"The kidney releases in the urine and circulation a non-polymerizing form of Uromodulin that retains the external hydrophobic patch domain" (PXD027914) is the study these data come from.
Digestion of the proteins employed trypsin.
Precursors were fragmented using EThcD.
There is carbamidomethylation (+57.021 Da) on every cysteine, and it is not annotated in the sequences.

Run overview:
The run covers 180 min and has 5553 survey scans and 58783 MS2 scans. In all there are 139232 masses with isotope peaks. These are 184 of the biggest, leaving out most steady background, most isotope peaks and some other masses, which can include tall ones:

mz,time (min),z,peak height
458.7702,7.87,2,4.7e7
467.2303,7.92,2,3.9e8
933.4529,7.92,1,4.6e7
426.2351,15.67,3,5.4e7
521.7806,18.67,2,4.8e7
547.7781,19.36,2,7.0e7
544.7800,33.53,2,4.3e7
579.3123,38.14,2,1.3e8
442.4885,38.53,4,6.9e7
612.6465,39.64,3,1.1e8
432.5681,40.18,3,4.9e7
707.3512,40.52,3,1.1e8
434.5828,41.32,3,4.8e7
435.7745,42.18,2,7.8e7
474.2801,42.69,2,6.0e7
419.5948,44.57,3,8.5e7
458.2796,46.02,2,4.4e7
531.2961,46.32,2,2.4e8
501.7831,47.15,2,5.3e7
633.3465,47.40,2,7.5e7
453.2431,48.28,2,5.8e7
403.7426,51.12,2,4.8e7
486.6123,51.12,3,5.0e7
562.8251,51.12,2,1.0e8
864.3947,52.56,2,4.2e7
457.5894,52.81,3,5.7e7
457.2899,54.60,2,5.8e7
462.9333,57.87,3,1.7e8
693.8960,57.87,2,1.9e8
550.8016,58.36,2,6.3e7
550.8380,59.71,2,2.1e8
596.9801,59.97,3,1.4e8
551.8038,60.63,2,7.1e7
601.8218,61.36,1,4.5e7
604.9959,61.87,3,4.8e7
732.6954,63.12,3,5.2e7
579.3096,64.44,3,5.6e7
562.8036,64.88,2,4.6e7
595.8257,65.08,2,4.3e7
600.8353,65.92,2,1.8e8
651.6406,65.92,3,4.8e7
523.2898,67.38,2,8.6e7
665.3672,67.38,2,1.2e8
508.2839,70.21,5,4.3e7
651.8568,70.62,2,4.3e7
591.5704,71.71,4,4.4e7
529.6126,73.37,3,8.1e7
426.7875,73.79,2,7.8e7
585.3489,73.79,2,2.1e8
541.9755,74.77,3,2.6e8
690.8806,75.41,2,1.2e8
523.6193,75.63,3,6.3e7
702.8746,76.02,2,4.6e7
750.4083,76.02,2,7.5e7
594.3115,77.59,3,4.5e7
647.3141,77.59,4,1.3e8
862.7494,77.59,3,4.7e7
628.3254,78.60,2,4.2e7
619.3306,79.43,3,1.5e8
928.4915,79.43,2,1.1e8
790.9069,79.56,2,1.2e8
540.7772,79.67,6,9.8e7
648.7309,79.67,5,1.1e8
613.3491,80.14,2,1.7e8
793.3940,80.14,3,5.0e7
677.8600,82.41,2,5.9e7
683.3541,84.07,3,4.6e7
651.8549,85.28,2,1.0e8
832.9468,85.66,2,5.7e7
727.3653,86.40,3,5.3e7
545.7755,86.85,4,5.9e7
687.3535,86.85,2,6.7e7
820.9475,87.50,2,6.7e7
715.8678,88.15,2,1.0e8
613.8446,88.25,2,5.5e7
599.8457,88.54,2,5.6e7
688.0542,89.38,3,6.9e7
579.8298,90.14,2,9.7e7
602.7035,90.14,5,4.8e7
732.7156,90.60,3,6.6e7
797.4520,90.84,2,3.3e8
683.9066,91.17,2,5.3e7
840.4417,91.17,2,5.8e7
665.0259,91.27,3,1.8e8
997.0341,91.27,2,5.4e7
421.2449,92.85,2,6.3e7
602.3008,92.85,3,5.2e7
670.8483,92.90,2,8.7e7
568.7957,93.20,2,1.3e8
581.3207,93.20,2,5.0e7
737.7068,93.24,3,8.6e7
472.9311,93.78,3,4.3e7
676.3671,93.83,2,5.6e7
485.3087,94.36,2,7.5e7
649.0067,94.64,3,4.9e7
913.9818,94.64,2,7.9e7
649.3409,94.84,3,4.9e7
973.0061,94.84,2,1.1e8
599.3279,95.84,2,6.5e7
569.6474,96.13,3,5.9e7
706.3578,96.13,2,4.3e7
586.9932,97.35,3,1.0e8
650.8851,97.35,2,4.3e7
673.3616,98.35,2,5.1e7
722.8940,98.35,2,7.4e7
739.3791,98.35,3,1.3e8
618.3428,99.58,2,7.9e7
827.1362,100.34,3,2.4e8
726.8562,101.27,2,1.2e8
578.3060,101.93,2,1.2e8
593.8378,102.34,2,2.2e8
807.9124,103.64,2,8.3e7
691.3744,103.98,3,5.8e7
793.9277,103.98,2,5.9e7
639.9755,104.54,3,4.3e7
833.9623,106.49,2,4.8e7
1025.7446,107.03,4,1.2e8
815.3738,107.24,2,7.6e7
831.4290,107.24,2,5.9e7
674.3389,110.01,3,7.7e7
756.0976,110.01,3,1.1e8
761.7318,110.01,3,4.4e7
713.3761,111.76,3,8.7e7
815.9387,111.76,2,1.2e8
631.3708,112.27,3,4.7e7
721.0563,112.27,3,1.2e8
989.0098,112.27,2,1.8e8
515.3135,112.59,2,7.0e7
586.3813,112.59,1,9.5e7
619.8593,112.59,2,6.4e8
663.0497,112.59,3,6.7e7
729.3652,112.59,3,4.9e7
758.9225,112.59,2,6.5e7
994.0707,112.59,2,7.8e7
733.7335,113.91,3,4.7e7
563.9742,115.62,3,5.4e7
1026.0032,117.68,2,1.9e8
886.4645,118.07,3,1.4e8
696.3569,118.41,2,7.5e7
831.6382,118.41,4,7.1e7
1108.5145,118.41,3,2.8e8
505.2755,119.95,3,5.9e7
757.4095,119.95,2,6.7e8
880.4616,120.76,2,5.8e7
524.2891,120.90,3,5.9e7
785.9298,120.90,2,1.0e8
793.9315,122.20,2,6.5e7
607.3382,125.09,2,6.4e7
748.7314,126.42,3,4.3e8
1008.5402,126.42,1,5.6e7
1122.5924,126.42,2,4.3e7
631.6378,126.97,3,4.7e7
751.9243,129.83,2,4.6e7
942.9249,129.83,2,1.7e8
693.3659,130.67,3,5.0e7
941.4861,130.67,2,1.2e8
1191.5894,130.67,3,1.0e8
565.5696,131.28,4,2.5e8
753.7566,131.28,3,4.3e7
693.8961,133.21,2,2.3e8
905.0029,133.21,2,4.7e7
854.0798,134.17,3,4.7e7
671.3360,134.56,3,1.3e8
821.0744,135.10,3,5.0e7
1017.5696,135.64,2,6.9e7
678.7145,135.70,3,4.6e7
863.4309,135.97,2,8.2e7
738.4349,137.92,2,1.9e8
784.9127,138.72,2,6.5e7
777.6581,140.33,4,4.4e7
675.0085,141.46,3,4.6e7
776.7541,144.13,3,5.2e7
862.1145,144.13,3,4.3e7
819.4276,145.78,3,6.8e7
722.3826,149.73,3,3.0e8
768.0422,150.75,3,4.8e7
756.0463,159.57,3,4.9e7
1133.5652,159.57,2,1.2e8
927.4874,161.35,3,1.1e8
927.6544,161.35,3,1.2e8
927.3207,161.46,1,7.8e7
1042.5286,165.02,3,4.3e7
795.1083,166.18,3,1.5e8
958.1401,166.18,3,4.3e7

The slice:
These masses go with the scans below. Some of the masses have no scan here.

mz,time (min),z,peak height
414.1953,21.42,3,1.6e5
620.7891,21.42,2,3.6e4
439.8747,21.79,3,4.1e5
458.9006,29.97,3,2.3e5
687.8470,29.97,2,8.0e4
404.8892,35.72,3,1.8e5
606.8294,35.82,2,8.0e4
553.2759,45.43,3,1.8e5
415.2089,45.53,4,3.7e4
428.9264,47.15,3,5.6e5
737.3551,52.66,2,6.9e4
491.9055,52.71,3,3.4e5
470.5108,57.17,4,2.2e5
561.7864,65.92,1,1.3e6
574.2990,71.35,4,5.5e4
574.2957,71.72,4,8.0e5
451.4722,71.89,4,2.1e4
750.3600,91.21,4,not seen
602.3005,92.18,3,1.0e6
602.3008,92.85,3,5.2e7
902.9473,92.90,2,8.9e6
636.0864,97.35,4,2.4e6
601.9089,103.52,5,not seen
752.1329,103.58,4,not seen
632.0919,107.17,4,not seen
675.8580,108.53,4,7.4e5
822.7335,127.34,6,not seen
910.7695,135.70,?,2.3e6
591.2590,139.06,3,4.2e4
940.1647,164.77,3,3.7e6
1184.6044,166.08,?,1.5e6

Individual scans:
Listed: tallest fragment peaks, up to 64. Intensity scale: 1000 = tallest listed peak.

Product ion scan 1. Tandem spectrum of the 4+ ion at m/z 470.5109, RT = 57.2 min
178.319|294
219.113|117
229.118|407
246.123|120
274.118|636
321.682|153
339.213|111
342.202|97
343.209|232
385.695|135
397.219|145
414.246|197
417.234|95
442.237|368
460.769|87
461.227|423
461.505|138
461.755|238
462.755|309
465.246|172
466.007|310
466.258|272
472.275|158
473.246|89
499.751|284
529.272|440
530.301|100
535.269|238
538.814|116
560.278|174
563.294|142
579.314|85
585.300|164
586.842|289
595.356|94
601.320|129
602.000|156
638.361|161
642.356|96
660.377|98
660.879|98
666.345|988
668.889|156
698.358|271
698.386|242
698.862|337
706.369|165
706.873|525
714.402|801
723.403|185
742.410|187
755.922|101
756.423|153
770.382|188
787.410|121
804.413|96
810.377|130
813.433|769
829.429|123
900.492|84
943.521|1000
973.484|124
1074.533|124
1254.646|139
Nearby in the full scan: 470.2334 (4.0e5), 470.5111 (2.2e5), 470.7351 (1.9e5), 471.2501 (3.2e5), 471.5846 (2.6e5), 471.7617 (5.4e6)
Annotated peaks: 219.11 b4^2 | 229.12 z4^2 | 397.22 c3 | 460.77 c9^2 | 466.01 parent-18^4 | 466.26 parent-17^4 | 473.25 y4 | 530.30 b11^2 | 538.81 c11^2 | 560.28 y5 | 586.84 b12^2 | 595.36 c12^2 | 638.36 c6 | 660.38 b13^2 | 660.88 b13^2 13C | 668.89 c13^2 | 742.41 z15^2 | 755.92 c15^2 | 756.42 c15^2 13C | 804.41 z7
Peptide: ELHGALKPGGVLFSSNPR
Match confidence: 99%
Lower-ranked matches: n/a
Likely also present: ALHTAFELDAPAR [z=3] - 343.21 y3 | 414.25 y4 | 529.27 y5 | 642.36 y6 | 770.38 b7

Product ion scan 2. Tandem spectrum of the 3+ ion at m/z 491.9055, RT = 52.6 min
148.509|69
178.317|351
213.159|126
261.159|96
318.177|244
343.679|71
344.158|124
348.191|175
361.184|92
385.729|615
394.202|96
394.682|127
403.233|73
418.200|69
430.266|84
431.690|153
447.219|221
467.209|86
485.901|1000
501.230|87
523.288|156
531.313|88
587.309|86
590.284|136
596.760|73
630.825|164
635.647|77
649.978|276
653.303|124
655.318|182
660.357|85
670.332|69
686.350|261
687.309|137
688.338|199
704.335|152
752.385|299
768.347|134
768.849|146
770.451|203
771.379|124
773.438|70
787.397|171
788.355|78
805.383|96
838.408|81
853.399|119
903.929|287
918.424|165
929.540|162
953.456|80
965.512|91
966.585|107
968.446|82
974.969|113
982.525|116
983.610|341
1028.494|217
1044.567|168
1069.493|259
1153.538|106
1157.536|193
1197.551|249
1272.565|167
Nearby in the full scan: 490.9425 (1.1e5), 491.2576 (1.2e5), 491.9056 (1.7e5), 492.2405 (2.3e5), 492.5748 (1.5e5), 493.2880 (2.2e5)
Annotated peaks: 318.18 c3 | 343.68 y5^2 | 344.16 b6^2 | 394.20 y6^2 | 394.68 b7^2 | 447.22 c4 | 467.21 b8-18^2 | 485.90 parent-18^3 | 501.23 b5 | 523.29 y4 | 670.33 z5 | 686.35 y5 | 687.31 b6 | 704.34 c6 | 771.38 z6 | 787.40 y6 | 788.36 b7 | 805.38 c7 | 968.45 c8 | 1028.49 z8 | 1069.49 c9 | 1157.54 z9 | 1197.55 c10 | 1272.57 z10
Peptide: KGDEAWTYTQFK
Match confidence: 99%
Lower-ranked matches: n/a

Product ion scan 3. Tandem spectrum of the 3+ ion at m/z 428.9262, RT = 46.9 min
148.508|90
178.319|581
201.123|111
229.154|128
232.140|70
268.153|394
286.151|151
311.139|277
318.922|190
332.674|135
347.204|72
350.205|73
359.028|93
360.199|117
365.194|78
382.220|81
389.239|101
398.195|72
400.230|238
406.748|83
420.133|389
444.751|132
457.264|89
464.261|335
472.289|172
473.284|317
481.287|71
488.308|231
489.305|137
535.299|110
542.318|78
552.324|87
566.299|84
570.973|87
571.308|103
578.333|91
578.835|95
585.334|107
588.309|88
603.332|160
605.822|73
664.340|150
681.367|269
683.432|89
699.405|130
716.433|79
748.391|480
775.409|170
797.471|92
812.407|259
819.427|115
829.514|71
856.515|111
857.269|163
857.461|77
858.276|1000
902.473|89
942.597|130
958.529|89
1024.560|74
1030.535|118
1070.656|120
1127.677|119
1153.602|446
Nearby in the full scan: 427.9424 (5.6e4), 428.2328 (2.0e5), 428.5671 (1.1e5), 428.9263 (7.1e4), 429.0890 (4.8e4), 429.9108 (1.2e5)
Annotated peaks: 232.14 y2 | 350.21 b6^2 | 360.20 y3 | 406.75 b7^2 | 457.26 z4 | 473.28 y4 | 489.31 c4 | 578.33 z10^2 | 578.84 z10^2 13C | 683.43 z6 | 699.41 b6 | 716.43 c6 | 797.47 z7 | 829.51 c7 | 942.60 c8 | 1070.66 c9 | 1127.68 c10
Peptide: LKTENLLLQGR
Match confidence: 99%
Lower-ranked matches: n/a

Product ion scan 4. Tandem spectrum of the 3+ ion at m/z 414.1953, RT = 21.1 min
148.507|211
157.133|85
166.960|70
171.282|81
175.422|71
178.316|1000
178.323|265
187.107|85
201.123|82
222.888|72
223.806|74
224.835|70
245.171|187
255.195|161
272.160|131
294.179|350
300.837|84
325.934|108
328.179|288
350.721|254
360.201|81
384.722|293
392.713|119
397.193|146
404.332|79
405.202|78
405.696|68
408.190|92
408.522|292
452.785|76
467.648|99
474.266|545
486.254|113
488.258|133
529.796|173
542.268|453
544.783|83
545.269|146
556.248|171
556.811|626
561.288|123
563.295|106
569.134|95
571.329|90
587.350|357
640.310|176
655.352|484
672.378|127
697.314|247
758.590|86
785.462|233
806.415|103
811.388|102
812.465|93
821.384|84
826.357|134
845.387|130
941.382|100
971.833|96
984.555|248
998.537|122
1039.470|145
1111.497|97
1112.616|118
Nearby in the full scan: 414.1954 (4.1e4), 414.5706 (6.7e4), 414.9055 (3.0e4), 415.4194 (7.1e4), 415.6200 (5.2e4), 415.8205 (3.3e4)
Annotated peaks: 187.11 y2-17 | 397.19 c4 | 408.19 parent-18^3 | 408.52 parent-17^3 | 545.27 z5 | 556.25 c10^2 | 561.29 y5 | 697.31 c6 | 826.36 c7 | 845.39 z7 | 941.38 c8 | 1039.47 z9 | 1111.50 c10
Peptide: QGHGNWEDIGK
Match confidence: 99%
Lower-ranked matches: n/a

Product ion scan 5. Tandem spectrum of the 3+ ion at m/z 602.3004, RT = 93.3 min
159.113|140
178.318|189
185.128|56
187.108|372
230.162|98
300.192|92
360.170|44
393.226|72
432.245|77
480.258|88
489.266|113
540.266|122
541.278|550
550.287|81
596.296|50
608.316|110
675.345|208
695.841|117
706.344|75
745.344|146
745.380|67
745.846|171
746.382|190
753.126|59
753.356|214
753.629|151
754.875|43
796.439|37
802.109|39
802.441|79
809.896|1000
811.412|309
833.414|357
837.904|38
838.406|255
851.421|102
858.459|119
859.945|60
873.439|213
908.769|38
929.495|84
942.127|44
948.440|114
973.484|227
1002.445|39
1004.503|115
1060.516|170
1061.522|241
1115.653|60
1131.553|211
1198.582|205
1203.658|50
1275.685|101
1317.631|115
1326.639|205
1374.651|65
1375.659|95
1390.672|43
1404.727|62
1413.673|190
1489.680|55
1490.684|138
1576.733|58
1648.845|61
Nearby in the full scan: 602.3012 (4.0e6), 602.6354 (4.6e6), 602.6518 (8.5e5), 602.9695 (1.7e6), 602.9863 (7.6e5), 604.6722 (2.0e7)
Annotated peaks: 159.11 a2 | 187.11 b2 | 230.16 z2 | 300.19 b3 | 393.23 z3 | 432.25 c4 | 480.26 z4 | 489.27 c5 | 540.27 y14^3 | 596.30 parent-18^3 | 608.32 z5 | 675.35 c6 | 695.84 y12^2 | 745.34 z13^2 | 745.38 z6 | 745.85 z13^2 13C | 746.38 c7 | 753.36 y13^2 | 809.90 y14^2 | 833.41 c8 | 838.41 c15^2 | 851.42 z15^2 | 858.46 z7 | 948.44 c9 | 973.48 z8 | 1060.52 z9 | 1061.52 c10 | 1131.55 z10 | 1198.58 c11 | 1317.63 z11 | 1326.64 c12 | 1374.65 z12 | 1375.66 z12+1 | 1390.67 y12 | 1413.67 c13 | 1489.68 z13 | 1490.68 z13+1 | 1576.73 c14
Peptide: SVIDGWASDLHQSYVK
Match confidence: 99%
Lower-ranked matches: n/a

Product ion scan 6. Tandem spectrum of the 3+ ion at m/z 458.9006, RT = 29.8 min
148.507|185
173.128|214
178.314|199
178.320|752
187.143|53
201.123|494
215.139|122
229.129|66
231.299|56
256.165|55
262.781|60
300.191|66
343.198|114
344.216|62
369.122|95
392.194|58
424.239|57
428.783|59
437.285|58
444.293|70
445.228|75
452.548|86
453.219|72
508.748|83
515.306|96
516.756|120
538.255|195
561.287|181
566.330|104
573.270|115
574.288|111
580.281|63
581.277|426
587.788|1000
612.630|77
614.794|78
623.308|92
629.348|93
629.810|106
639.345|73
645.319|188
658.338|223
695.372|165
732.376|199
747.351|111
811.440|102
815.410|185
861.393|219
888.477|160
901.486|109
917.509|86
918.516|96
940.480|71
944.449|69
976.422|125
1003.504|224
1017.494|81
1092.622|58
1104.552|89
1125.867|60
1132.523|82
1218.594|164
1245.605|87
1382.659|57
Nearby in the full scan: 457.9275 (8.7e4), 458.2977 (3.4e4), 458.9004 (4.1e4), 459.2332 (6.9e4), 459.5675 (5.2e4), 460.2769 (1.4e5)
Annotated peaks: 173.13 a2 | 201.12 b2 | 300.19 b3 | 392.19 y10^3 | 515.31 z4 | 538.26 y9^2 | 561.29 c5 | 587.79 y10^2 | 614.79 b11^2 | 623.31 c11^2 | 629.35 z5 | 747.35 c7 | 815.41 z7 | 861.39 c8 | 944.45 z8 | 976.42 c9 | 1132.52 c10 | 1245.61 c11
Peptide: SLVDEEGNDRLK
Match confidence: 99%
Lower-ranked matches: n/a

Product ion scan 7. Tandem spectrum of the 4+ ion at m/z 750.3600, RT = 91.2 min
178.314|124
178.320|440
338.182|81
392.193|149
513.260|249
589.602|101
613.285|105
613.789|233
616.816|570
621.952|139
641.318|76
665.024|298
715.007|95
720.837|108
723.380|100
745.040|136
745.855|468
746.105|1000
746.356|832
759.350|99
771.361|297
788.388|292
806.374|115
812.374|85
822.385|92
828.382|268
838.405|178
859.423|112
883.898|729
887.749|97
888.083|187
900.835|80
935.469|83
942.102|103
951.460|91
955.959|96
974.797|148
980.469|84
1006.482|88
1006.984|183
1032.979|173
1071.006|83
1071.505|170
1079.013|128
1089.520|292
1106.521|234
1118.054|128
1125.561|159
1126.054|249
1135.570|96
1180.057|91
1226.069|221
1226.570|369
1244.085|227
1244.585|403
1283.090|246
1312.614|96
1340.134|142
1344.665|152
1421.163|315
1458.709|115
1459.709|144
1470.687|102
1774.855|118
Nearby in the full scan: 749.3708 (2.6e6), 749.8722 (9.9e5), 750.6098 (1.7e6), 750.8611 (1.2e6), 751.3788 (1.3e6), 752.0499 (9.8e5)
Annotated peaks: 338.18 y2 | 513.26 c4 | 589.60 b15^3 | 613.79 c10^2 | 616.82 y11^2 | 621.95 b16^3 | 641.32 c5 | 720.84 c12^2 | 723.38 y6 | 745.86 parent-18^4 | 746.11 parent-17^4 | 746.36 parent-17^4 13C | 759.35 b20^3 | 771.36 b6 | 788.39 c6 | 822.39 z7 | 828.38 c14^2 | 838.41 y7 | 859.42 c7 | 883.90 b15^2 | 887.75 b24^3 | 888.08 b24^3 13C | 935.47 z8 | 942.10 b25^3 | 955.96 z17^2 | 1006.48 z18^2 | 1006.98 z18^2 13C | 1032.98 c18^2 | 1071.01 z19^2 | 1071.51 z19^2 13C | 1079.01 y19^2 | 1089.52 c9 | 1106.52 z20^2 | 1135.57 y10 | 1180.06 z21^2 | 1226.07 c22^2 | 1226.57 c10 | 1244.09 z22^2 | 1244.59 z22^2 13C | 1283.09 c23^2 | 1312.61 z23^2 | 1344.67 z12 | 1421.16 c25^2 | 1458.71 z13 | 1459.71 z13+1 | 1774.86 z16+1
Peptide: MNLHQFAETHDVTNQPPSLDGTNLYR
Match confidence: 99%
Lower-ranked matches: n/a

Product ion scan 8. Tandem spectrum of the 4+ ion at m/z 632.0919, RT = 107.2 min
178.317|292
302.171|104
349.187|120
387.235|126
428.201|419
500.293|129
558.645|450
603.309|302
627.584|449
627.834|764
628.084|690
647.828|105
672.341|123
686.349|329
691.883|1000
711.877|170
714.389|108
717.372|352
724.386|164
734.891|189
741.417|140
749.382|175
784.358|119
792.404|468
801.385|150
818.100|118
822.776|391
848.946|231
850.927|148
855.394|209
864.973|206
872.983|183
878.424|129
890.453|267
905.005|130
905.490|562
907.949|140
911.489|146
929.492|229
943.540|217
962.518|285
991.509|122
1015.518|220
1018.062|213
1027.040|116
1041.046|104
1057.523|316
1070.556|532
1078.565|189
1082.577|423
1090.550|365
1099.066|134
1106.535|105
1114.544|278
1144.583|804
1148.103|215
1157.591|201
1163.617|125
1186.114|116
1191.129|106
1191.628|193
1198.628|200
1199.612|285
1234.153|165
Annotated peaks: 387.24 c4 | 603.31 c6 | 627.58 parent-18^4 | 627.83 parent-17^4 | 628.08 parent-17^4 13C | 691.88 z12^2 | 717.37 z6 | 734.89 c14^2 | 741.42 z13^2 | 792.40 c15^2 | 848.95 c16^2 | 905.01 z16^2 | 905.49 c17^2 | 943.54 z8 | 962.52 z17^2 | 1018.06 c19^2 | 1027.04 z18^2 | 1070.56 z19^2 | 1078.57 y19^2 | 1082.58 c20^2 | 1099.07 z20^2 | 1144.58 c11 | 1148.10 c21^2 | 1163.62 y21^2 | 1191.13 z22^2 | 1191.63 z22^2 13C | 1198.63 c22^2
Peptide: QAIGSEDVIDVRPADLLKPEMTK
Match confidence: 90%
Lower-ranked matches: n/a

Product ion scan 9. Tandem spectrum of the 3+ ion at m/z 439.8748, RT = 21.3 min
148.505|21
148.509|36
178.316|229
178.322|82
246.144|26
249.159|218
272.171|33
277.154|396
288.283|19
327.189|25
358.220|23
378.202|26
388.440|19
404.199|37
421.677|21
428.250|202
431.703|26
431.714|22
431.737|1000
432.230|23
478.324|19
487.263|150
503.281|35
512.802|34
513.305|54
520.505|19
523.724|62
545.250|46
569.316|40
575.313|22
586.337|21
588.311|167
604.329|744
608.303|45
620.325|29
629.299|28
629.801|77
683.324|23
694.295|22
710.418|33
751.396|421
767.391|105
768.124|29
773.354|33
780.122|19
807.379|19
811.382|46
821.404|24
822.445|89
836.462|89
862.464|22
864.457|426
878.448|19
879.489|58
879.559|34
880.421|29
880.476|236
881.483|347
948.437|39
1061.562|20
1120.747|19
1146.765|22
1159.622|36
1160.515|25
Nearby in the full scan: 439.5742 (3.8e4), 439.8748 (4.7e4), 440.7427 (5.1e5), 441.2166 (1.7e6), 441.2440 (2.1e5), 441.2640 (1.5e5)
Annotated peaks: 246.14 c2 | 272.17 y2 | 523.72 b8^2 | 545.25 y8^2 | 683.32 c5 | 773.35 z6 | 811.38 c6 | 948.44 c7 | 1160.52 c9
Peptide: DINWHQHDPR
Match confidence: 90%
Lower-ranked matches: n/a

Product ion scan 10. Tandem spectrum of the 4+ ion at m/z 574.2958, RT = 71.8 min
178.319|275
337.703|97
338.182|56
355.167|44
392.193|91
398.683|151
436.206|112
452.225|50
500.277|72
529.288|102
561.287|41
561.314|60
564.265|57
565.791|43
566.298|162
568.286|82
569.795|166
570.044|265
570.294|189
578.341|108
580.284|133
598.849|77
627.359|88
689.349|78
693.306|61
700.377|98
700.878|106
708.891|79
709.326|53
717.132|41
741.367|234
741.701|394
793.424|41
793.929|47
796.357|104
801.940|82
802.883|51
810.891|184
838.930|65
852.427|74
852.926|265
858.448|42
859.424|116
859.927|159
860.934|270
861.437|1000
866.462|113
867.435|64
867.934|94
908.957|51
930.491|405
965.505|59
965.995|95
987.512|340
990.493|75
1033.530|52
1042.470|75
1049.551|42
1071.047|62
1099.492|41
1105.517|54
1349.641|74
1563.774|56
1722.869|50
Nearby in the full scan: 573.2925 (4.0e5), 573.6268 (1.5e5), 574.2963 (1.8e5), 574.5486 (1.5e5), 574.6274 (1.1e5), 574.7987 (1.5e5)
Annotated peaks: 337.70 b6^2 | 338.18 y2 | 355.17 y5^2 | 398.68 y6^2 | 436.21 z3 | 452.23 y3 | 500.28 b14^3 | 529.29 b15^3 | 561.31 b5 | 564.27 z4 | 569.80 parent-18^4 | 570.04 parent-17^4 | 570.29 parent-17^4 13C | 578.34 c5 | 580.28 y4 | 598.85 c11^2 | 627.36 c12^2 | 693.31 z5 | 700.38 b13^2 | 700.88 b13^2 13C | 708.89 c13^2 | 709.33 y5 | 793.42 b15^2 | 793.93 b15^2 13C | 796.36 y6 | 801.94 c15^2 | 802.88 z14^2 | 810.89 y14^2 | 859.42 z15^2 | 859.93 z15^2 13C | 866.46 c16^2 | 867.44 y15^2 | 867.93 y15^2 13C | 908.96 z16^2 | 930.49 c17^2 | 987.51 c18^2 | 1042.47 z8 | 1071.05 z19^2 | 1099.49 z9
Peptide: HLPNVLATPHVGYVSEQNYR
Match confidence: 99%
Lower-ranked matches: n/a

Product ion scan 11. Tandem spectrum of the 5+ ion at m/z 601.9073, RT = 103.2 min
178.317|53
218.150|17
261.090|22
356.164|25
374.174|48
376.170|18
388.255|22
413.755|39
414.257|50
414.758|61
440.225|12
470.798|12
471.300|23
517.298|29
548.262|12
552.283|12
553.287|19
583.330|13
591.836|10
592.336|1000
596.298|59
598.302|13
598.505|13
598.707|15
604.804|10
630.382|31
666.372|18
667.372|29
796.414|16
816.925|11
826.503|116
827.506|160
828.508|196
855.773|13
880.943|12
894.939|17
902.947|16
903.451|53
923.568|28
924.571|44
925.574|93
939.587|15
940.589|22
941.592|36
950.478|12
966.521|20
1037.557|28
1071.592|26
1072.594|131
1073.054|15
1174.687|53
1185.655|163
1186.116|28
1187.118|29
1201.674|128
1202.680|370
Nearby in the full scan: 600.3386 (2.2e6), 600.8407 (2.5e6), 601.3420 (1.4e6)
Annotated peaks: 440.23 y9^2 | 548.26 y11^2 | 598.30 parent-18^5 | 598.51 parent-17^5 | 598.71 parent-17^5 13C | 604.80 y12^2 | 855.77 c24^3 | 1037.56 c9 | 1186.12 c22^2
Peptide: VRDQHDGLVIVEVSSYLDTGVAHGEPGR
Match confidence: 90%
Lower-ranked matches: n/a
Likely also present: EMLPVLEAVAK [z=2] - 218.15 y2 | 261.09 b2 | 374.17 b3 | 388.26 y4 | 517.30 y5 | 630.38 y6 | 826.50 y8 | 939.59 y9

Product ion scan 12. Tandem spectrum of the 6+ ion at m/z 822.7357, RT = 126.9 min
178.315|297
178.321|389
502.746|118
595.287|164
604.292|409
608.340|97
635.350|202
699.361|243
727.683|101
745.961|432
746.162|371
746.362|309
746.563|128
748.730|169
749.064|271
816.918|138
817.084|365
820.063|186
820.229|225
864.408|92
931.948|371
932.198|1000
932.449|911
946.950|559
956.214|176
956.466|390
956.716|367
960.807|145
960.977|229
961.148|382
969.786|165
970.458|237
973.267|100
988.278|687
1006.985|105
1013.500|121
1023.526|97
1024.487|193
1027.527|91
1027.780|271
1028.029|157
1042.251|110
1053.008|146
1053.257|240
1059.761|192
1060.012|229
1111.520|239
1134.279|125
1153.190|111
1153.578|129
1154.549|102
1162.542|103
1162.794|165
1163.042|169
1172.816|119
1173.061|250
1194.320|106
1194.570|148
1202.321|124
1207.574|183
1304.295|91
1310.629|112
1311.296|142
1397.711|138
Annotated peaks: -
Peptide: unassigned

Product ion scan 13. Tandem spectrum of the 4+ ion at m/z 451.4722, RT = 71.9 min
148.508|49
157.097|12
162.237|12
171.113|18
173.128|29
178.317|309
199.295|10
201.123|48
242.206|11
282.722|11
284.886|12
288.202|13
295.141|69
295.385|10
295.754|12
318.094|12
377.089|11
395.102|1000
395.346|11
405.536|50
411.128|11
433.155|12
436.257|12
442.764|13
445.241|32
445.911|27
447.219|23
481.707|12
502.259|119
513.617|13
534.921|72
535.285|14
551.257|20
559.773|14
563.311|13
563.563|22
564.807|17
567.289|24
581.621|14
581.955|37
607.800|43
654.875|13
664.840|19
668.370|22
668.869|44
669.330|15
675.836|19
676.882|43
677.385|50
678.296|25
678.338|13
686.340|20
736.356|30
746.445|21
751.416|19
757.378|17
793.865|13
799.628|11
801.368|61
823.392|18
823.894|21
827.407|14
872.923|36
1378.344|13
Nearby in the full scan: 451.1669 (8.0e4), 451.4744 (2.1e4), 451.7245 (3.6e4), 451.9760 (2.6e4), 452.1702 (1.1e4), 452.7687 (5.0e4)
Annotated peaks: 173.13 a2 | 201.12 b2 | 295.14 y5^2 | 405.54 b10^3 | 447.22 parent-17^4 | 502.26 c8^2 | 534.92 y13^3 | 551.26 b9^2 | 559.77 c9^2 | 567.29 c5 | 607.80 b10^2 | 664.84 c11^2 | 675.84 y11^2 | 686.34 z6 | 736.36 z12^2 | 793.87 z13^2 | 801.37 z7 | 823.39 c14^2 | 823.89 c14^2 13C
Peptide: TVDHPLWHDIPDMAR
Match confidence: 99%
Lower-ranked matches: n/a

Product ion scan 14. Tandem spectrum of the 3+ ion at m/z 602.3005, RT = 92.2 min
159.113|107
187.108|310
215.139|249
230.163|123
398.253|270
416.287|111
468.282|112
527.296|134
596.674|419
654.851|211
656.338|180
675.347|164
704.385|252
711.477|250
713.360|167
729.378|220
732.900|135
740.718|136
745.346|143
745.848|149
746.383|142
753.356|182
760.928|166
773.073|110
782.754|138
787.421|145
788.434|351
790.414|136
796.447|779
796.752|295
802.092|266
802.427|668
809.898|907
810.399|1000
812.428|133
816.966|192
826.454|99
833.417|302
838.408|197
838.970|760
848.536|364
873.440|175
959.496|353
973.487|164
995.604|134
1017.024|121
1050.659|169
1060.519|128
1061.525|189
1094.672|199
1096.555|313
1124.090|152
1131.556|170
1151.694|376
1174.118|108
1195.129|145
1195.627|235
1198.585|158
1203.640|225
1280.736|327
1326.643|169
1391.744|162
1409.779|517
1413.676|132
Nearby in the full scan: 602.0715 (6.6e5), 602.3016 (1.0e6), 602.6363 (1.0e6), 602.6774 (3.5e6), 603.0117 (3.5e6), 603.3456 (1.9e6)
The same precursor as scan 5. Shared peaks include that scan's c15^2, y13^2, y14^2, z2, z8, z9, z10 and z13^2.
Annotated peaks: 159.11 a2 | 187.11 b2 | 230.16 z2 | 675.35 c6 | 745.35 z13^2 | 745.85 z13^2 13C | 746.38 c7 | 753.36 y13^2 | 809.90 y14^2 | 810.40 y14^2 13C | 833.42 c8 | 838.41 c15^2 | 973.49 z8 | 1060.52 z9 | 1061.53 c10 | 1131.56 z10 | 1198.59 c11 | 1326.64 c12 | 1413.68 c13
Peptide: SVIDGWASDLHQSYVK
Match confidence: 99%
Lower-ranked matches: n/a

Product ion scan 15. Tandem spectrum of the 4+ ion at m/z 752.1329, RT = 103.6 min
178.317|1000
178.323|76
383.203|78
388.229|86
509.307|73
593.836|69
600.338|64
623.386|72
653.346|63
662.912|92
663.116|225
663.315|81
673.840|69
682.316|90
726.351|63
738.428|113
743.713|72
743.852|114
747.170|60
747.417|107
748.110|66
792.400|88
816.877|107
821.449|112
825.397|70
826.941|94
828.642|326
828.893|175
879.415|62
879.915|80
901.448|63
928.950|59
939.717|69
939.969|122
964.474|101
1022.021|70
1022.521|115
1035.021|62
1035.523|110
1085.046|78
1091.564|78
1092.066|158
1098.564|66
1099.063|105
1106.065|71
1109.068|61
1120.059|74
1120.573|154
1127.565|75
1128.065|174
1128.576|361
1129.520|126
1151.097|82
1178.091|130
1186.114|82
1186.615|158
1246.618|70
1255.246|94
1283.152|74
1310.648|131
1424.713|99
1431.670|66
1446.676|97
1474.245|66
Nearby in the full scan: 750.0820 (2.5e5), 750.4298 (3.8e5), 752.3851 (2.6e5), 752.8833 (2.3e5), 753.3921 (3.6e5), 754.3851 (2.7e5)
Annotated peaks: 388.23 c3 | 653.35 c5 | 825.40 c7 | 879.42 z17^2 | 879.92 z17^2 13C | 928.95 z18^2 | 964.47 z10 | 1022.02 c18^2 | 1022.52 c18^2 13C | 1035.02 z20^2 | 1035.52 z20^2 13C | 1091.56 z21^2 | 1092.07 z21^2 13C | 1120.06 z22^2 | 1186.11 c22^2 | 1186.62 c22^2 13C | 1283.15 c24^2 | 1424.71 c27^2
Peptide: VRDQHDGLVIVEVSSYLDTGVAHGEPGR
Match confidence: 90%
Lower-ranked matches: n/a

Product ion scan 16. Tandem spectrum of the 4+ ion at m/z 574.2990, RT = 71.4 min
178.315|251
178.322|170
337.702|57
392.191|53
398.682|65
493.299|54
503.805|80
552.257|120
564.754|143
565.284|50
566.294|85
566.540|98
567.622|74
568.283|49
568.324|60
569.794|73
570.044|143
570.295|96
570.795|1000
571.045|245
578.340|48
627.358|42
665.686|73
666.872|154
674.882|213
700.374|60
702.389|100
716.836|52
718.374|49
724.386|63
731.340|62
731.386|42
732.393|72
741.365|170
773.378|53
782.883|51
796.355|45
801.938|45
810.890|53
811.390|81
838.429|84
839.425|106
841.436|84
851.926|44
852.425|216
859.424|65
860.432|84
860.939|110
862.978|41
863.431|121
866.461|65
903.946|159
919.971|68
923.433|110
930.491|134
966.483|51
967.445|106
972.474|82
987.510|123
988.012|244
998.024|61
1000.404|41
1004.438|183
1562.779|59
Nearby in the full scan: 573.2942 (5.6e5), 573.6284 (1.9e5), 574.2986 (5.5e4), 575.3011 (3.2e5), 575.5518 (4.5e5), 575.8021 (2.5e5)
The same precursor as scan 10 and at about the same time. Shared peaks include that scan's c15^2, c16^2, c17^2, c18^2, y6, y6^2, y14^2 and z15^2.
Annotated peaks: 337.70 b6^2 | 398.68 y6^2 | 569.79 parent-18^4 | 570.04 parent-17^4 | 570.30 parent-17^4 13C | 578.34 c5 | 627.36 c12^2 | 700.37 b13^2 | 716.84 z12^2 | 796.36 y6 | 801.94 c15^2 | 810.89 y14^2 | 811.39 y14^2 13C | 859.42 z15^2 | 866.46 c16^2 | 930.49 c17^2 | 987.51 c18^2 | 988.01 c18^2 13C
Peptide: HLPNVLATPHVGYVSEQNYR
Match confidence: 99%
Lower-ranked matches: n/a

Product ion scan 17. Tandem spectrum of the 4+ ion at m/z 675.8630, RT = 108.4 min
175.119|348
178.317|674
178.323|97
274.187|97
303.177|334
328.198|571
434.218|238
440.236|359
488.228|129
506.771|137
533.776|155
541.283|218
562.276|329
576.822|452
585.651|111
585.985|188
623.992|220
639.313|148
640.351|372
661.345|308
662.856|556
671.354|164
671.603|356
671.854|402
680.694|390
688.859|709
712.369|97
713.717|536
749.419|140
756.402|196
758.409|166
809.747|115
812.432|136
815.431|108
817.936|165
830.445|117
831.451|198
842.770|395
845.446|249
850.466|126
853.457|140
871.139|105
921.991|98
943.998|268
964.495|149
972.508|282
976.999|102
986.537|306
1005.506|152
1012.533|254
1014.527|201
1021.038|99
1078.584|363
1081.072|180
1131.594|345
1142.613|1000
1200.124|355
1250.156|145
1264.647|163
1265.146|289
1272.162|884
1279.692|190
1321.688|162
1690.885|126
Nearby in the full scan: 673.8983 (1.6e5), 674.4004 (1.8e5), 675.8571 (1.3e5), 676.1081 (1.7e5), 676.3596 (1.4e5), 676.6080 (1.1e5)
Annotated peaks: -
Peptide: none found

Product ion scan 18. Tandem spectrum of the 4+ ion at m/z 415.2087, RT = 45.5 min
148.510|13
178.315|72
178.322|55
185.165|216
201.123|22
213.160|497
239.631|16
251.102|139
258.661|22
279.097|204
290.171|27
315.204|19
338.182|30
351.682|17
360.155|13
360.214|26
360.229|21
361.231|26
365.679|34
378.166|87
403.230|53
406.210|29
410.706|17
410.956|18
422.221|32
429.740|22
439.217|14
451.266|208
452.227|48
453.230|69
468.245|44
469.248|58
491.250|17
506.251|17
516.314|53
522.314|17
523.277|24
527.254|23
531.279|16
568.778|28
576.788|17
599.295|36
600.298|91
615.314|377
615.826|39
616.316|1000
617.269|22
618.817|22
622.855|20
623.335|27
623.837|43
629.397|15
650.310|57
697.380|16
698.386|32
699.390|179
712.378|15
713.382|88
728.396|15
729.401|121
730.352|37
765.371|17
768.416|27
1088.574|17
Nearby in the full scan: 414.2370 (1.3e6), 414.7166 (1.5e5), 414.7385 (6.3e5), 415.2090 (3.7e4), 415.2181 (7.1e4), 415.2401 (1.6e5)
Annotated peaks: 360.21 c2 | 410.71 parent-18^4 | 410.96 parent-18^4 13C | 429.74 c6^2 | 439.22 y3 | 506.25 b3 | 523.28 c3 | 527.25 y9^2 | 568.78 z10^2 | 576.79 y10^2 | 618.82 c10^2 | 650.31 z11^2
Peptide: RWYVVHAYSGYEK
Match confidence: 90%
Lower-ranked matches: n/a
Likely also present: GSHYTALIEVR [z=3] - 403.23 y3 | 516.31 y4 | 617.27 b6 | 629.40 y5 | 730.35 b7

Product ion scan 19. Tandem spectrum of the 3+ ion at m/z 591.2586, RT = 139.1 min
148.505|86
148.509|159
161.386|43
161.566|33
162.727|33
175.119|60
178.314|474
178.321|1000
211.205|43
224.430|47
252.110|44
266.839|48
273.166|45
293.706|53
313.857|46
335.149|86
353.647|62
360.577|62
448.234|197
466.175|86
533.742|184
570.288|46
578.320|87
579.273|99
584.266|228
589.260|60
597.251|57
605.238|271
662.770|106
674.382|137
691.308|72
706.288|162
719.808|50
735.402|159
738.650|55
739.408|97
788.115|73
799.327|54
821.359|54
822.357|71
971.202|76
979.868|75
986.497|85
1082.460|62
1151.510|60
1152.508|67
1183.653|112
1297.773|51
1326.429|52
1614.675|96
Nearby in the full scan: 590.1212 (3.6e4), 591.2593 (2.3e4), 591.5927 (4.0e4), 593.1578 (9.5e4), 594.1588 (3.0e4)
Annotated peaks: 175.12 y1 | 335.15 y2 | 448.23 y3 | 466.18 c3 | 533.74 y8^2 | 579.27 y4 | 584.27 y9^2 | 605.24 b5 | 691.31 z5 | 706.29 b6 | 822.36 y6 | 1082.46 c9 | 1151.51 z9 | 1152.51 z9+1 | 1614.68 c13
Peptide: DM(ox)WGVTPFDQMLCR
Match confidence: 99%
Lower-ranked matches: n/a

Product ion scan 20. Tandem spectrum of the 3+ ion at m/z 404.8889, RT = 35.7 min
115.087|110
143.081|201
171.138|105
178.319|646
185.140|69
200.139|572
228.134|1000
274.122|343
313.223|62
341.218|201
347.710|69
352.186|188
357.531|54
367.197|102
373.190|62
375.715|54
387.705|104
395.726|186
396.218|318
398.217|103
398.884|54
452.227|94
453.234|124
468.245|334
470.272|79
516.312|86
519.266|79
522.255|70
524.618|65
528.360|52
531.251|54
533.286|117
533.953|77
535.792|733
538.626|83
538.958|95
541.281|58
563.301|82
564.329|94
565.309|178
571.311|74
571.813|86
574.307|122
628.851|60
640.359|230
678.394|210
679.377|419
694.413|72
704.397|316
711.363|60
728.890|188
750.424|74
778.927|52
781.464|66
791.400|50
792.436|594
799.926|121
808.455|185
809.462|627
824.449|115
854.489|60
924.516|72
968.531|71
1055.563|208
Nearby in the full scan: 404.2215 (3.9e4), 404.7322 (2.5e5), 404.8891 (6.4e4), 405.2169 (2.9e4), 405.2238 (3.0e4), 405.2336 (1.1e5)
Annotated peaks: 115.09 a2 | 143.08 b2 | 274.12 b3 | 357.53 y9^3 | 373.19 b4 | 398.88 parent-18^3 | 470.27 y8^2 | 535.79 y9^2 | 563.30 z10^2 | 571.31 y10^2 | 571.81 y10^2 13C | 574.31 z5 | 640.36 c6 | 711.36 z6 | 824.45 z7 | 854.49 c8 | 968.53 c9 | 1055.56 c10
Peptide: AAMVLHLTNSR
Match confidence: 99%
Lower-ranked matches: n/a

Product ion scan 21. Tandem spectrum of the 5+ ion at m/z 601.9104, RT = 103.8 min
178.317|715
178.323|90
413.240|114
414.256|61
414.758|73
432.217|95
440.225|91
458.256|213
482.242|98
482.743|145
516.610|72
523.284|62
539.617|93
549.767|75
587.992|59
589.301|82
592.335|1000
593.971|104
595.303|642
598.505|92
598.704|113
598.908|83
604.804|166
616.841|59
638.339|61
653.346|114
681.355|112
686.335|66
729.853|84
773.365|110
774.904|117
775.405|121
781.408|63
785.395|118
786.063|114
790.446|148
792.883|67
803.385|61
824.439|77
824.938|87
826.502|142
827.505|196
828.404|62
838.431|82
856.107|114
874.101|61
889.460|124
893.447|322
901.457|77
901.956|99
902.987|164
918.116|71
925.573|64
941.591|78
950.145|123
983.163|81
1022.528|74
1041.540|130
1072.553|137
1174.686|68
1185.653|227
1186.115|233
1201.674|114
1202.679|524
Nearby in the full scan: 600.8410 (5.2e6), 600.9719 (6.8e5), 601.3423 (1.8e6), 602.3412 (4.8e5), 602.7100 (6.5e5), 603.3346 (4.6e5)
Same precursor as scan 11. Recurring here: scan 11's c22^2, y9^2 and y12^2.
Annotated peaks: 432.22 z9^2 | 440.23 y9^2 | 482.74 z10^2 | 516.61 b14^3 | 598.51 parent-17^5 | 598.70 parent-17^5 13C | 598.91 parent-17^5 13C2 | 604.80 y12^2 | 616.84 b11^2 | 653.35 c5 | 681.36 b12^2 | 686.34 y13^2 | 729.85 y14^2 | 773.37 y15^2 | 785.40 b22^3 | 950.15 c27^3 | 1072.55 c19^2 | 1186.12 c22^2
Peptide: VRDQHDGLVIVEVSSYLDTGVAHGEPGR
Match confidence: 90%
Lower-ranked matches: n/a

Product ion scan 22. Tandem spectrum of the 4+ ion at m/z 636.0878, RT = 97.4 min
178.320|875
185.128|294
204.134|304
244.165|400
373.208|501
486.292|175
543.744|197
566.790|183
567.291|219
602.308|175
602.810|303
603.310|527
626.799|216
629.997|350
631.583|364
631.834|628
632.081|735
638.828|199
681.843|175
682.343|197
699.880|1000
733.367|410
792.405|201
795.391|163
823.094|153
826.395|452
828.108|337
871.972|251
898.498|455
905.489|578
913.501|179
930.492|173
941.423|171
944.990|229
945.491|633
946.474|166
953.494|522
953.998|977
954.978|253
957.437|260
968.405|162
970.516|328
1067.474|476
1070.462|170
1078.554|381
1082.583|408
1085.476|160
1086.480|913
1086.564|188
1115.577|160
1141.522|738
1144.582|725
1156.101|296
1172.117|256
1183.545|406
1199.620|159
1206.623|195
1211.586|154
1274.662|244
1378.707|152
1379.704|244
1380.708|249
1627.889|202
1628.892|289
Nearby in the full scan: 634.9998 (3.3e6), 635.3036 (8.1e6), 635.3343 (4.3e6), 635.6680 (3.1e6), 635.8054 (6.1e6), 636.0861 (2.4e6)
Compared with scan 8, this peptide measures about 15.98 Da heavier. Recurring here: that scan's c6, c11, c15^2, c17^2 and c20^2. Shifted by that mass, divided by the ion's charge: that scan's c21^2 to 1156.10, c22^2 to 1206.62, y19^2 to 1086.56, z6 to 733.37, z12^2 to 699.88.
Annotated peaks: 603.31 c6 | 631.58 parent-18^4 | 631.83 parent-17^4 | 632.08 parent-17^4 13C | 682.34 b13-17^2 | 699.88 z12^2 | 733.37 z6 | 792.41 c15^2 | 905.49 c17^2 | 930.49 c9 | 970.52 z17^2 | 1078.55 z19^2 | 1082.58 c20^2 | 1086.56 y19^2 | 1144.58 c11 | 1156.10 c21^2 | 1206.62 c22^2 | 1380.71 b13
Peptide: QAIGSEDVIDVRPADLLKPEM(ox)TK
Match confidence: 90%
Lower-ranked matches: n/a

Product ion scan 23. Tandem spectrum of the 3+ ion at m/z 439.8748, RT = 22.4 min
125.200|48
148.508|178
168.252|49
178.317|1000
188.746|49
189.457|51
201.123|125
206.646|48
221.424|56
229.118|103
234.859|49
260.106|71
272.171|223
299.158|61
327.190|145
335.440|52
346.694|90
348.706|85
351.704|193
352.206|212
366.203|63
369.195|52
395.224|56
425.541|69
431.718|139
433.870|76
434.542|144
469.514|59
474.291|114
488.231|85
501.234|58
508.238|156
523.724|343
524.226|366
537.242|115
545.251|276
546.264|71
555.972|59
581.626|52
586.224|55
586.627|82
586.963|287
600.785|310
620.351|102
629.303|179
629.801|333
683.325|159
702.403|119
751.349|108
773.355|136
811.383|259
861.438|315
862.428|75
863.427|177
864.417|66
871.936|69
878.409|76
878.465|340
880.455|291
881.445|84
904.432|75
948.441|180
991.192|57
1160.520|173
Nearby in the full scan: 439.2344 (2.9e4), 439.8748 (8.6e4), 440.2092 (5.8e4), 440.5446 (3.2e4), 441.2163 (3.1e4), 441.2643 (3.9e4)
Same precursor as scan 9. Shared peaks include that scan's b8^2, c5, c6, c7, c9, y2, y8^2 and z6.
Annotated peaks: 201.12 a2 | 229.12 b2 | 272.17 y2 | 433.87 parent-18^3 | 488.23 y7^2 | 508.24 z4 | 523.72 b8^2 | 524.23 b8^2 13C | 537.24 z8^2 | 545.25 y8^2 | 546.26 c4 | 683.33 c5 | 773.36 z6 | 811.38 c6 | 948.44 c7 | 1160.52 c9
Peptide: DINWHQHDPR
Match confidence: 99%
Lower-ranked matches: n/a

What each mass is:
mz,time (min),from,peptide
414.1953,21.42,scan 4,QGHGNWEDIGK
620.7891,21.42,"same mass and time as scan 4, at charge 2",QGHGNWEDIGK
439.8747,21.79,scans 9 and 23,DINWHQHDPR
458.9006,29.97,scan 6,SLVDEEGNDRLK
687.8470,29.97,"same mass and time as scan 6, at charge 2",SLVDEEGNDRLK
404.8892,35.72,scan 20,AAMVLHLTNSR
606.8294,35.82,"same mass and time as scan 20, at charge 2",AAMVLHLTNSR
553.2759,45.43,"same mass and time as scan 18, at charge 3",RWYVVHAYSGYEK
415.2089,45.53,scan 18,RWYVVHAYSGYEK
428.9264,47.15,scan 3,LKTENLLLQGR
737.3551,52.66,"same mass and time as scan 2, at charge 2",KGDEAWTYTQFK
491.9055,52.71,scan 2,KGDEAWTYTQFK
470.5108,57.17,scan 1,ELHGALKPGGVLFSSNPR
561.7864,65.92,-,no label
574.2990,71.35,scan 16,HLPNVLATPHVGYVSEQNYR
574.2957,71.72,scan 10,HLPNVLATPHVGYVSEQNYR
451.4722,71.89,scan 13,TVDHPLWHDIPDMAR
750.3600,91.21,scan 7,MNLHQFAETHDVTNQPPSLDGTNLYR
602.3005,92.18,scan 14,SVIDGWASDLHQSYVK
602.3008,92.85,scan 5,SVIDGWASDLHQSYVK
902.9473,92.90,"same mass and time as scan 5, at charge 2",SVIDGWASDLHQSYVK
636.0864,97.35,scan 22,QAIGSEDVIDVRPADLLKPEM(ox)TK
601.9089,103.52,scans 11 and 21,VRDQHDGLVIVEVSSYLDTGVAHGEPGR
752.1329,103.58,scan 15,VRDQHDGLVIVEVSSYLDTGVAHGEPGR
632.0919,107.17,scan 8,QAIGSEDVIDVRPADLLKPEMTK
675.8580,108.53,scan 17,no label
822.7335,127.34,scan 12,no label
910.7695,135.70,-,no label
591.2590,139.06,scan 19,DM(ox)WGVTPFDQMLCR
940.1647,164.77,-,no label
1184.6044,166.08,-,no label